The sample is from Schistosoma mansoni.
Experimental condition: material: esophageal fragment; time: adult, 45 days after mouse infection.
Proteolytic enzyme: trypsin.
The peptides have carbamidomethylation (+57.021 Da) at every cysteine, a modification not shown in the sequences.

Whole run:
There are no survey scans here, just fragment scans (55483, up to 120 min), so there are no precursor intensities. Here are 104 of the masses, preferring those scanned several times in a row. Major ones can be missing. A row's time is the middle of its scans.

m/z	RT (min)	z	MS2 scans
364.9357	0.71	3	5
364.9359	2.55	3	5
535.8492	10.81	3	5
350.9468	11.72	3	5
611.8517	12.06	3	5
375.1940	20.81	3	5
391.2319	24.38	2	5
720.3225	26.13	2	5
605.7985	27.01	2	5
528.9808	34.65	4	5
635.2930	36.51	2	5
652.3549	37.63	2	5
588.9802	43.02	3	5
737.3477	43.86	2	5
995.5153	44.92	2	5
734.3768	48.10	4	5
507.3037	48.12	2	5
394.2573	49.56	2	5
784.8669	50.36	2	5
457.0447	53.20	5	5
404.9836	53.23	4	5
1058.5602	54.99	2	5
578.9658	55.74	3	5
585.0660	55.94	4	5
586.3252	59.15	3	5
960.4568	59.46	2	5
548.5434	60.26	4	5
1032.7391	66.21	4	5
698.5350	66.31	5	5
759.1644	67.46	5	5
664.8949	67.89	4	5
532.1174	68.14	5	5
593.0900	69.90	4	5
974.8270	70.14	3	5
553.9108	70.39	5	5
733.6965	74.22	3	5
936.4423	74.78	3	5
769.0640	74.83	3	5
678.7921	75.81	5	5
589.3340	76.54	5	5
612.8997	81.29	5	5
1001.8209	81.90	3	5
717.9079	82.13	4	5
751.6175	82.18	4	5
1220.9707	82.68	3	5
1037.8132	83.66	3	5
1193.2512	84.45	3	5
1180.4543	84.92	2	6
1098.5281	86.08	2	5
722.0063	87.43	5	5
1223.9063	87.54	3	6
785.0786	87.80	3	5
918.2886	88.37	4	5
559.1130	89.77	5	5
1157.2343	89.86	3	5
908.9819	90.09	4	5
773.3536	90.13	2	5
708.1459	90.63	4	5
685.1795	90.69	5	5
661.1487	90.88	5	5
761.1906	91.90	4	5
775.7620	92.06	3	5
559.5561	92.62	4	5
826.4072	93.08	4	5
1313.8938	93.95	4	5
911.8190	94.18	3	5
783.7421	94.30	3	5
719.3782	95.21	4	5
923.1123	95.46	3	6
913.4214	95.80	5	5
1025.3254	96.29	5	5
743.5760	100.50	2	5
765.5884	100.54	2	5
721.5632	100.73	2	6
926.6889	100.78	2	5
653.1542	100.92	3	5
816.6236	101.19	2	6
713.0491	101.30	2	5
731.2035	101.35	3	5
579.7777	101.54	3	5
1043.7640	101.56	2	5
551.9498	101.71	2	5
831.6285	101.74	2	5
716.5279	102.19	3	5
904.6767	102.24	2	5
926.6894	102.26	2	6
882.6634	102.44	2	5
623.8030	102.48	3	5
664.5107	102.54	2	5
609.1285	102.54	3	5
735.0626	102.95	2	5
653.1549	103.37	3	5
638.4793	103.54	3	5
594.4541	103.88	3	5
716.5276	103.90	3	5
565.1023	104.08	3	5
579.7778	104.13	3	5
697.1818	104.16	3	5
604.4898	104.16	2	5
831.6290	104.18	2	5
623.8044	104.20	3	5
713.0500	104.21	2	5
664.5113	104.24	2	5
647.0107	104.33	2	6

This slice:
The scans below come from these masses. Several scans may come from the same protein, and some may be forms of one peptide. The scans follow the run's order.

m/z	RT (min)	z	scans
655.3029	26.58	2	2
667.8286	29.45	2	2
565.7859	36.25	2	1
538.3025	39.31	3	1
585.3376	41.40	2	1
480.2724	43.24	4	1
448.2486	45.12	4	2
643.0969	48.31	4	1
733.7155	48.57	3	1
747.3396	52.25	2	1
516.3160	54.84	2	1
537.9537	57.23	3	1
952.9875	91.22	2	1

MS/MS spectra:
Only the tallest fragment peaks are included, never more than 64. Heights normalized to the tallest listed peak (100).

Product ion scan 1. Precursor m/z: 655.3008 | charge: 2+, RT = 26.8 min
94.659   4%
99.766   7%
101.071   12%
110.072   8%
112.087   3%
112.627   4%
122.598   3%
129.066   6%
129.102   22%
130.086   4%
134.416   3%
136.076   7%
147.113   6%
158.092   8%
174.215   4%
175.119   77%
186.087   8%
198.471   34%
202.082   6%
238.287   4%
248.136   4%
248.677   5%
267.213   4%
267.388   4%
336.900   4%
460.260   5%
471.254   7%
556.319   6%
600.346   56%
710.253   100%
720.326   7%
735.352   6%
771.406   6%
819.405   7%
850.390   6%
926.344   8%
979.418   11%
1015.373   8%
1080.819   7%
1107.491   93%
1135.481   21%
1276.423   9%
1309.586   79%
Peak identities: none made
Peptide call: no confident match

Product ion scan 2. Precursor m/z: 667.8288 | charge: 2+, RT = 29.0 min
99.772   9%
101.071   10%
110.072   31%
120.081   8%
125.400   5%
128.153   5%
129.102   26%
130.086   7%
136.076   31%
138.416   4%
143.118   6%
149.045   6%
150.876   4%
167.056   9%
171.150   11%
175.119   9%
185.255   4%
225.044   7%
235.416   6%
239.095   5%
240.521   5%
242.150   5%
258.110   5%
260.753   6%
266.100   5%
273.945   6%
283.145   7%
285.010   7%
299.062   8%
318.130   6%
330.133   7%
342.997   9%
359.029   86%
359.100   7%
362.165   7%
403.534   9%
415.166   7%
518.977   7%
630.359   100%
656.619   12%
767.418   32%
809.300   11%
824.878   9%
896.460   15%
Peak identities:
| m/z | ion |
|---|---|
| 175.119 | y(1) |
| 630.359 | y(6) |
| 767.418 | y(7) |
| 896.460 | y(8) |
| 283.145 | a(2) |
| 101.071 | imm(Q) |
| 110.072 | imm(H) |
| 120.081 | imm(F) |
| 136.076 | imm(Y) |
Peptide call: FYQEHPLSASR
Certainty: strong
From: RNA helicase (A0A3Q0KCI5)

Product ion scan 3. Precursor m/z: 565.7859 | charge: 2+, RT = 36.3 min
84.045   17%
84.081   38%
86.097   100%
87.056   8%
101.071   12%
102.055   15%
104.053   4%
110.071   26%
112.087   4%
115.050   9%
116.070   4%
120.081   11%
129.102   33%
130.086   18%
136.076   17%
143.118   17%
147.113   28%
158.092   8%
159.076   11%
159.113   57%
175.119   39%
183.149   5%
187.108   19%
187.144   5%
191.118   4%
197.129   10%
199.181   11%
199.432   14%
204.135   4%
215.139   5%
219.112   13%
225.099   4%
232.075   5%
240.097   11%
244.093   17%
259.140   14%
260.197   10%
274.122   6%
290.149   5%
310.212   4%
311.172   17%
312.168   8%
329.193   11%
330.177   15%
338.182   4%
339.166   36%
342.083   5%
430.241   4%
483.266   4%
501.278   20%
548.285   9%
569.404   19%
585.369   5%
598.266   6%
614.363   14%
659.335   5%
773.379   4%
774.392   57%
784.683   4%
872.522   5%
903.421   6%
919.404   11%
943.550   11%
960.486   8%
Peak identities:
| m/z | ion |
|---|---|
| 175.119 | y(1) |
| 329.193 | y(3) |
| 430.241 | y(4) |
| 501.278 | y(5) |
| 614.363 | y(6) |
| 774.392 | y(7) |
| 115.050 | b(2) |
| 244.093 | b(3) |
| 158.092 | y(1)-NH3 |
| 312.168 | y(3)-NH3 |
| 483.266 | y(5)-H2O |
| 339.166 | b(4)-H2O |
| 87.056 | a(2) |
| 84.045 | imm(E-H2O) |
| 86.097 | imm(L/I) |
| 102.055 | imm(E) |
| 112.087 | imm(R-NH3) |
Peptide call: GGEICIATPGR
Certainty: very strong
From: RNA helicase (A0A3Q0KCI5)

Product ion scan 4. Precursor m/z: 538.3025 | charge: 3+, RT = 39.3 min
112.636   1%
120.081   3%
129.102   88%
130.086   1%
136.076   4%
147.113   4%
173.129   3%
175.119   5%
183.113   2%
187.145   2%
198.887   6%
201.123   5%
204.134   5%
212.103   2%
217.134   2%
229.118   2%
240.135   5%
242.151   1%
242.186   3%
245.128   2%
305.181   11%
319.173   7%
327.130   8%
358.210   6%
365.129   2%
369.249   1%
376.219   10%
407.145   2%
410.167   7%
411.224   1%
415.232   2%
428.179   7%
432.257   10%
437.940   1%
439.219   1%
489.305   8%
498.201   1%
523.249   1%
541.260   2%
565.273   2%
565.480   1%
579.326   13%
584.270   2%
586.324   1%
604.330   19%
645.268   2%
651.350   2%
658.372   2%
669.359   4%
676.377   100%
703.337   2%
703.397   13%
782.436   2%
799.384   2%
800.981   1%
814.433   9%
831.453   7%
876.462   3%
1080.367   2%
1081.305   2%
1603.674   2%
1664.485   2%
Peak identities:
| m/z | ion |
|---|---|
| 147.113 | y(1) |
| 204.134 | y(2) |
| 305.181 | y(3) |
| 376.219 | y(4) |
| 489.305 | y(5) |
| 604.330 | y(6) |
| 703.397 | y(7) |
| 831.453 | y(8) |
| 242.186 | b(2) |
| 669.359 | b(6) |
| 782.436 | b(7) |
| 129.102 | y(1)-H2O |
| 130.086 | y(1)-NH3 |
| 358.210 | y(4)-H2O |
| 586.324 | y(6)-H2O |
| 814.433 | y(8)-NH3 |
| 651.350 | b(6)-H2O |
| 327.130 | int PND |
| 428.179 | int PNDT |
| 541.260 | int PNDTI |
Peptide call: IKPNDTIQVDIATGK
Certainty: very strong
From: 40S ribosomal protein S4 (G4VS96)

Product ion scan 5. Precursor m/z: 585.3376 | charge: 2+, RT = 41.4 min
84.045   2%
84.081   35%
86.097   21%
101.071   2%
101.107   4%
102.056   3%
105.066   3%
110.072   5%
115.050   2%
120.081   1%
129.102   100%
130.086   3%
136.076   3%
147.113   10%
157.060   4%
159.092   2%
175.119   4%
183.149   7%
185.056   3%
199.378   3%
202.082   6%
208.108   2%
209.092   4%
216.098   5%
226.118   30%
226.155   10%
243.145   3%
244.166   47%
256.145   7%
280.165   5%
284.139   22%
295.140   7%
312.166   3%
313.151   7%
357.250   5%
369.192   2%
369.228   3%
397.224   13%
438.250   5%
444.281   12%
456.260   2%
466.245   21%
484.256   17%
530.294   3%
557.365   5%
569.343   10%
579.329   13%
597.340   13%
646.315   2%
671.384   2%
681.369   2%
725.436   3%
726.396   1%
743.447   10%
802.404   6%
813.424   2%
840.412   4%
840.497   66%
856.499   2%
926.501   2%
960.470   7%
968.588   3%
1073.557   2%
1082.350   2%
Peak identities:
| m/z | ion |
|---|---|
| 147.113 | y(1) |
| 244.166 | y(2) |
| 357.250 | y(3) |
| 444.281 | y(4) |
| 557.365 | y(5) |
| 743.447 | y(6) |
| 840.497 | y(7) |
| 968.588 | y(8) |
| 202.082 | b(2) |
| 726.396 | b(6) |
| 813.424 | b(7) |
| 926.501 | b(8) |
| 129.102 | y(1)-H2O |
| 130.086 | y(1)-NH3 |
| 226.155 | y(2)-H2O |
| 725.436 | y(6)-H2O |
| 185.056 | b(2)-NH3 |
| 312.166 | b(3)-H2O |
| 313.151 | b(3)-NH3 |
| 397.224 | int PWI |
| 484.256 | int PWIS |
| 597.340 | int PWISL |
| 84.081 | imm(K-NH3) |
| 86.097 | imm(L/I) |
| 101.107 | imm(K) |
| 159.092 | imm(W) |
Peptide call: SNKPWISLPK
Certainty: very strong
From: 40S ribosomal protein S4 (G4VS96)

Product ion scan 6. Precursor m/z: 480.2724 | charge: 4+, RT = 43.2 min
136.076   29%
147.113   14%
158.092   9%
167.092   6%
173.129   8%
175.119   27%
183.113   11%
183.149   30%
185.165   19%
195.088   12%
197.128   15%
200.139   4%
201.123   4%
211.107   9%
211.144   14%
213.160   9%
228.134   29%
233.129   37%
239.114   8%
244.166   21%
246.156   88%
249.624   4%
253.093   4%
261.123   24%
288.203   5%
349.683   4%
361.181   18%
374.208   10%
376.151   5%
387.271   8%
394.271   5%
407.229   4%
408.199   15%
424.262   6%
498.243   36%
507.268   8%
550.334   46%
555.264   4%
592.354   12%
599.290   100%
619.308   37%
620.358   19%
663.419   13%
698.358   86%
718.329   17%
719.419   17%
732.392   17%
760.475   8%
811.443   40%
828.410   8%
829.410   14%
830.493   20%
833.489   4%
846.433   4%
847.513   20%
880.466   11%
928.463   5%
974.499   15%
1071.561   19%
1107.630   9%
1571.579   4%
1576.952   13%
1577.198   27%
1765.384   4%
Peak identities:
| m/z | ion |
|---|---|
| 175.119 | y(1) |
| 246.156 | y(2) |
| 361.181 | y(3) |
| 498.243 | y(4) |
| 249.624 | y(4) 2+ |
| 599.290 | y(5) |
| 698.358 | y(6) |
| 349.683 | y(6) 2+ |
| 811.443 | y(7) |
| 974.499 | y(8) |
| 1071.561 | y(9) |
| 847.513 | b(9) |
| 424.262 | b(9) 2+ |
| 1107.630 | b(11) |
| 158.092 | y(1)-NH3 |
| 211.144 | b(2)-NH3 |
| 830.493 | b(9)-NH3 |
| 167.092 | int GH-CO |
| 173.129 | int VT-CO |
| 183.113 | int VT-H2O |
| 185.165 | int VL-CO |
| 195.088 | int GH |
| 197.128 | int VP |
| 201.123 | int VT |
| 213.160 | int VL |
| 233.129 | int PY-CO |
| 239.114 | int TH |
| 253.093 | int HD |
| 261.123 | int PY |
| 374.208 | int PYI |
| 136.076 | imm(Y) |
Peptide call: KVLVGHGGVPYIVTHDAR
Certainty: very strong
From: 40S ribosomal protein S4 (G4VS96)

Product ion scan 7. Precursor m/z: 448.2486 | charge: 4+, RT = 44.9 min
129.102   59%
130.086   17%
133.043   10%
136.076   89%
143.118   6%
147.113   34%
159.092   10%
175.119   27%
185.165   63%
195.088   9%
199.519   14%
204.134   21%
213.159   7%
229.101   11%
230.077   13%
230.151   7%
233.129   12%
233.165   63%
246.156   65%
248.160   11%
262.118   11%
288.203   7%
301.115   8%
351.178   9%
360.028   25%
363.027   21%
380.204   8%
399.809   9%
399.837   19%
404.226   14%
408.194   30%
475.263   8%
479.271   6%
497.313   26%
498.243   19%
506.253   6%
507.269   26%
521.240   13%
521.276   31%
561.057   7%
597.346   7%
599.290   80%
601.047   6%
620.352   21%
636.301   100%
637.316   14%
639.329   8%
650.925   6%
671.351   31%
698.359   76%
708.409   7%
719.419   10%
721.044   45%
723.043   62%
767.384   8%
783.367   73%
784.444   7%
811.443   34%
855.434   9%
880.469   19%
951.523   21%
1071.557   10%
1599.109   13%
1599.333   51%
Compared with scan 6, the neutral mass is about 128.10 Da lighter. Shared peaks include scan 6's y(1), y(2), y(4), y(5), y(6), y(7) and y(9). Moved by the same mass: that scan's b(9) to 719.419 (b(8) here).
Peak identities:
| m/z | ion |
|---|---|
| 175.119 | y(1) |
| 246.156 | y(2) |
| 498.243 | y(4) |
| 599.290 | y(5) |
| 698.359 | y(6) |
| 811.443 | y(7) |
| 1071.557 | y(9) |
| 213.159 | b(2) |
| 620.352 | b(7) |
| 719.419 | b(8) |
| 185.165 | a(2) |
| 351.178 | int VGHG |
| 136.076 | imm(Y) |
Peptide call: VLVGHGGVPYIVTHDAR
Certainty: very strong
From: 40S ribosomal protein S4 (G4VS96)

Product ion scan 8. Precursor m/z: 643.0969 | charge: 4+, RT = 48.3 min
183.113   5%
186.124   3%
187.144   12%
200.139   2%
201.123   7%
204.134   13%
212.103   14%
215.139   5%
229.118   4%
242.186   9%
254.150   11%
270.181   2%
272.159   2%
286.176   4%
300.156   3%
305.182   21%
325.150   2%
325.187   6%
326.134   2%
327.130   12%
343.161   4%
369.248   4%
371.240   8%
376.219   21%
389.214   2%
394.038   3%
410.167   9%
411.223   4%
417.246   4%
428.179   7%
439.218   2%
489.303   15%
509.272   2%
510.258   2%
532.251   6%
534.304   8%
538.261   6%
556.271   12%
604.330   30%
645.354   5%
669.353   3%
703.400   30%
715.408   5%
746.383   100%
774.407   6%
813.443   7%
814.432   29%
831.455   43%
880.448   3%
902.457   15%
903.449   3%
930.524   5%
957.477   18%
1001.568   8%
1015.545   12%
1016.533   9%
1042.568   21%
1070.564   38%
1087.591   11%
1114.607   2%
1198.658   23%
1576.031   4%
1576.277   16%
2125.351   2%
Compared with scan 4, this peptide measures about 956.47 Da heavier. Recurring here: that scan's y(2), y(3), y(4), y(5), y(6), y(7) and y(8). Shifted by that mass: that scan's b(2) to 1198.658 (b(10) here).
Peak identities:
| m/z | ion |
|---|---|
| 204.134 | y(2) |
| 305.182 | y(3) |
| 376.219 | y(4) |
| 489.303 | y(5) |
| 604.330 | y(6) |
| 703.400 | y(7) |
| 831.455 | y(8) |
| 215.139 | b(2) |
| 371.240 | b(3) |
| 186.124 | b(3) 2+ |
| 534.304 | b(4) |
| 746.383 | b(6) |
| 957.477 | b(8) |
| 1070.564 | b(9) |
| 1198.658 | b(10) |
| 813.443 | y(8)-H2O |
| 814.432 | y(8)-NH3 |
| 187.144 | a(2) |
| 1042.568 | a(9) |
| 201.123 | int DI-CO |
| 212.103 | int PN |
| 229.118 | int DI |
| 242.186 | int IK |
| 300.156 | int DIA |
| 325.187 | int PNI |
| 327.130 | int DPN |
| 343.161 | int QVD |
| 428.179 | int PNDT |
| 532.251 | int RYPD |
Peptide call: TIRYPDPNIKPNDTIQVDIATGK
Certainty: very strong
From: 40S ribosomal protein S4 (G4VS96)
Apparently also in the isolation window: TAIAVDTIINQK (2+), giving b(3) 286.176, y(3) 389.214, y(8) 930.524, y(9) 1001.568

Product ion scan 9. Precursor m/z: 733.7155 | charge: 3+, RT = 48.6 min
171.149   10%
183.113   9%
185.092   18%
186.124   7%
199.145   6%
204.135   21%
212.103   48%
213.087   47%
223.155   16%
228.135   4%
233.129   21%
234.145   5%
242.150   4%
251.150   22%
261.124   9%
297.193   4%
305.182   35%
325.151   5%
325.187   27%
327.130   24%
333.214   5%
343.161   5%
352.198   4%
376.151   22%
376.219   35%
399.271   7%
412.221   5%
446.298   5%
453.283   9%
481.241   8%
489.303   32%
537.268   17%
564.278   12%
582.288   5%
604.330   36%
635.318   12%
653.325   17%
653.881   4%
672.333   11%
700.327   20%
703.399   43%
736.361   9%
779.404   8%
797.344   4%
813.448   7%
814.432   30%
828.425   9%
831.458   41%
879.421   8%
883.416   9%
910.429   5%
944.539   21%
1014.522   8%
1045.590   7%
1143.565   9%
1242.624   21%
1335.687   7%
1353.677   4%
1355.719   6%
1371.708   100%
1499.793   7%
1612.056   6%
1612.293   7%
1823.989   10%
Compared with scan 8, the neutral mass is about 370.23 Da lighter. Recurring here: scan 8's y(2), y(3), y(4), y(5), y(6), y(7) and y(8). Shifted by that mass: scan 8's b(6) to 376.151 (b(3) here), b(9) to 700.327 (b(6) here), b(10) to 828.425 (b(7) here).
Peak identities:
| m/z | ion |
|---|---|
| 204.135 | y(2) |
| 305.182 | y(3) |
| 376.219 | y(4) |
| 489.303 | y(5) |
| 604.330 | y(6) |
| 703.399 | y(7) |
| 831.458 | y(8) |
| 944.539 | y(9) |
| 1045.590 | y(10) |
| 1371.708 | y(13) |
| 1823.989 | y(17) |
| 261.124 | b(2) |
| 376.151 | b(3) |
| 700.327 | b(6) |
| 828.425 | b(7) |
| 186.124 | y(2)-H2O |
| 813.448 | y(8)-H2O |
| 814.432 | y(8)-NH3 |
| 233.129 | a(2) |
| 672.333 | a(6) |
| 185.092 | int PD-CO |
| 212.103 | int PN |
| 213.087 | int PD |
| 228.135 | int NI |
| 242.150 | int IQ |
| 325.187 | int PNI |
| 327.130 | int DPN |
| 343.161 | int QVD |
| 453.283 | int PNIK |
| 537.268 | int PDPNI |
Peptide call: YPDPNIKPNDTIQVDIATGK
Certainty: very strong
From: 40S ribosomal protein S4 (G4VS96)
Apparently also in the isolation window: HLTETATQATSVTTHIVESSQHEIVSK (4+), giving y(2) 234.145, b(2) 251.150, y(3) 333.214, b(3) 352.198, y(4) 446.298, b(4) 481.241, b(5) 582.288, b(6) 653.325, y(9) 1014.522, y(10) 1143.565, y(11) 1242.624, y(12) 1355.719

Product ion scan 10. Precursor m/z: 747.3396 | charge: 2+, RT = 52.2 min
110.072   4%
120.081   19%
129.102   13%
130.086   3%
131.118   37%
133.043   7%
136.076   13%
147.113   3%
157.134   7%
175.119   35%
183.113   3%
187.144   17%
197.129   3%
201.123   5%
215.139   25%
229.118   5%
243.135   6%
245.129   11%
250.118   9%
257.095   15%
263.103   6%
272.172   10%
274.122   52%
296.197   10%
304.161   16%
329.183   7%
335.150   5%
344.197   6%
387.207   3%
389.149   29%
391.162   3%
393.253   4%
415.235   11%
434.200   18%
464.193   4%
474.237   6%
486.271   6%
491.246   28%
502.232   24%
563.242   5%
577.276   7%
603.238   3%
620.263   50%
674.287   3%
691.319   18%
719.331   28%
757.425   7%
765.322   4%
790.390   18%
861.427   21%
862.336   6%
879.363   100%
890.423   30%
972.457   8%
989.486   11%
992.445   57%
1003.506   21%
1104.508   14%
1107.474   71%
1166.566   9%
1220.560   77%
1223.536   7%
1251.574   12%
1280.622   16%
Peak identities:
| m/z | ion |
|---|---|
| 175.119 | y(1) |
| 434.200 | y(4) |
| 563.242 | y(5) |
| 620.263 | y(6) |
| 719.331 | y(7) |
| 879.363 | y(8) |
| 992.445 | y(9) |
| 1107.474 | y(10) |
| 1220.560 | y(11) |
| 274.122 | b(2) |
| 387.207 | b(3) |
| 502.232 | b(4) |
| 603.238 | y(6)-NH3 |
| 862.336 | y(8)-NH3 |
| 474.237 | a(4) |
| 201.123 | int LD-CO |
| 229.118 | int LD |
| 389.149 | int CLD |
| 133.043 | imm(C(cam)) |
Peptide call: LCLDICVGESGDR
Certainty: very strong
From: Large ribosomal subunit protein uL5 (G4VMJ5)

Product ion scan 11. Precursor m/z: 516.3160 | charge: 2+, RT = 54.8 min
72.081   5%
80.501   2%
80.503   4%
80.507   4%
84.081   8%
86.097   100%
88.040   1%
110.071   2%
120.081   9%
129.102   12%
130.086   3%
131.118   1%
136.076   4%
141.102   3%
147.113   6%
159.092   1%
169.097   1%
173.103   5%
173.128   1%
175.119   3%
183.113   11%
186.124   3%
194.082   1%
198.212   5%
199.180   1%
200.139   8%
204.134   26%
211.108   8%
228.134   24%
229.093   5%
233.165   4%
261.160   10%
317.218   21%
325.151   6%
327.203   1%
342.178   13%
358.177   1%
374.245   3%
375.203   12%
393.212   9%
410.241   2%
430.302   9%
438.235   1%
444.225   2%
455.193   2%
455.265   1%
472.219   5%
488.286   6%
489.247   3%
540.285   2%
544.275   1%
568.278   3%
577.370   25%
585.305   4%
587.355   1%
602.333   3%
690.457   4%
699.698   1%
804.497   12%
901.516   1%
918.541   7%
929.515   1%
Peak identities:
| m/z | ion |
|---|---|
| 147.113 | y(1) |
| 204.134 | y(2) |
| 317.218 | y(3) |
| 430.302 | y(4) |
| 577.370 | y(5) |
| 690.457 | y(6) |
| 804.497 | y(7) |
| 918.541 | y(8) |
| 228.134 | b(2) |
| 342.178 | b(3) |
| 455.265 | b(4) |
| 602.333 | b(5) |
| 129.102 | y(1)-H2O |
| 130.086 | y(1)-NH3 |
| 186.124 | y(2)-H2O |
| 901.516 | y(8)-NH3 |
| 211.108 | b(2)-NH3 |
| 325.151 | b(3)-NH3 |
| 438.235 | b(4)-NH3 |
| 585.305 | b(5)-NH3 |
| 200.139 | a(2) |
| 229.093 | int NN |
| 233.165 | int IF-CO |
| 261.160 | int IF |
| 374.245 | int IFI |
| 375.203 | int NIF |
| 488.286 | int NIFI |
| 489.247 | int NNIF |
| 84.081 | imm(K-NH3) |
| 86.097 | imm(L/I) |
| 120.081 | imm(F) |
Peptide call: LNNIFIIGK
Certainty: very strong
From: 40S ribosomal protein S4 (G4VS96)

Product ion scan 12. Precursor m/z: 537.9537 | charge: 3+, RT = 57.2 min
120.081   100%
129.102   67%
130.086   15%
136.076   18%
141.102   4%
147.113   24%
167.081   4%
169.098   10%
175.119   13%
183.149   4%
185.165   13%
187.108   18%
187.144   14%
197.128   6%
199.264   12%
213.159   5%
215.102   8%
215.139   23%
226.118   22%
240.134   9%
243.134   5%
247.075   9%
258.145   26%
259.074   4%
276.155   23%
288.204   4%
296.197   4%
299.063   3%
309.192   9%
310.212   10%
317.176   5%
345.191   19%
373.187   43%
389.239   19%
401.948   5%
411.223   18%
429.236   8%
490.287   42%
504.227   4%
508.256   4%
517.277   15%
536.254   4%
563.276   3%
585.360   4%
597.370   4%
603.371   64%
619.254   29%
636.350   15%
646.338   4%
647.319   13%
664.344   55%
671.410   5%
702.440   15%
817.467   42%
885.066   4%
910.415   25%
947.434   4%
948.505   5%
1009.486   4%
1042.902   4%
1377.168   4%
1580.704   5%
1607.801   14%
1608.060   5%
Peak identities:
| m/z | ion |
|---|---|
| 147.113 | y(1) |
| 276.155 | y(2) |
| 389.239 | y(3) |
| 490.287 | y(4) |
| 603.371 | y(5) |
| 702.440 | y(6) |
| 817.467 | y(7) |
| 948.505 | y(8) |
| 517.277 | b(5) |
| 664.344 | b(6) |
| 910.415 | b(8) |
| 1009.486 | b(9) |
| 129.102 | y(1)-H2O |
| 130.086 | y(1)-NH3 |
| 258.145 | y(2)-H2O |
| 585.360 | y(5)-H2O |
| 646.338 | b(6)-H2O |
| 647.319 | b(6)-NH3 |
| 636.350 | a(6) |
| 141.102 | int PA-CO |
| 169.098 | int PA |
| 185.165 | int VI-CO |
| 187.108 | int DV-CO |
| 187.144 | int IT-CO |
| 197.128 | int IT-H2O |
| 213.159 | int VI |
| 215.102 | int DV |
| 215.139 | int IT |
| 226.118 | int PAG |
| 243.134 | int IE |
| 247.075 | int MD |
| 373.187 | int PAGF |
| 429.236 | int DVIT |
| 504.227 | int PAGFM |
| 619.254 | int PAGFMD |
| 120.081 | imm(F) |
| 136.076 | imm(Y) |
Peptide call: KYPAGFMDVITIEK
Certainty: very strong
From: 40S ribosomal protein S4 (G4VS96)

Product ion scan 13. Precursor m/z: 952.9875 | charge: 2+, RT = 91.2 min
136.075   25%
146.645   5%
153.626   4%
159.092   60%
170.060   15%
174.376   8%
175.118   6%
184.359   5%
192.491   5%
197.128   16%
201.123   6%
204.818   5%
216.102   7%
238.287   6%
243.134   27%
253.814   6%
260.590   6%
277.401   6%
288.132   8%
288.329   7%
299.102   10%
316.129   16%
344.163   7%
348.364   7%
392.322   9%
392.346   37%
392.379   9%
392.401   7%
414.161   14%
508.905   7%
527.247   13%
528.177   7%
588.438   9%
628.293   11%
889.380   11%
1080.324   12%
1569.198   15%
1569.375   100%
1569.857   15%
Peak identities: none made
Peptide call: not identified

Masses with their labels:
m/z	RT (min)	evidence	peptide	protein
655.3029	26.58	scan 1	unknown	-
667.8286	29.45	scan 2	FYQEHPLSASR	RNA helicase (A0A3Q0KCI5)
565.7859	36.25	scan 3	GGEICIATPGR	RNA helicase (A0A3Q0KCI5)
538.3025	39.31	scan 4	IKPNDTIQVDIATGK	40S ribosomal protein S4 (G4VS96)
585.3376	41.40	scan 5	SNKPWISLPK	40S ribosomal protein S4 (G4VS96)
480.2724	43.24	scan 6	KVLVGHGGVPYIVTHDAR	40S ribosomal protein S4 (G4VS96)
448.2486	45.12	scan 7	VLVGHGGVPYIVTHDAR	40S ribosomal protein S4 (G4VS96)
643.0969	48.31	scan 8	TIRYPDPNIKPNDTIQVDIATGK	40S ribosomal protein S4 (G4VS96)
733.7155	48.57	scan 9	YPDPNIKPNDTIQVDIATGK	40S ribosomal protein S4 (G4VS96)
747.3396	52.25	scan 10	LCLDICVGESGDR	Large ribosomal subunit protein uL5 (G4VMJ5)
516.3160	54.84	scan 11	LNNIFIIGK	40S ribosomal protein S4 (G4VS96)
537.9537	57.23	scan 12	KYPAGFMDVITIEK	40S ribosomal protein S4 (G4VS96)
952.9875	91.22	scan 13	unknown	-

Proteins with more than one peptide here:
- Scans 2 and 3: 2 peptides of RNA helicase (A0A3Q0KCI5). These scans cover residues 53-63 and 212-222 of its 766 residues.
- Scans 4, 5, 6, 7, 8, 9, 11 and 12: 8 peptides of 40S ribosomal protein S4 (G4VS96). These scans cover residues 82-95, 129-169 and 223-241 of its 264 residues.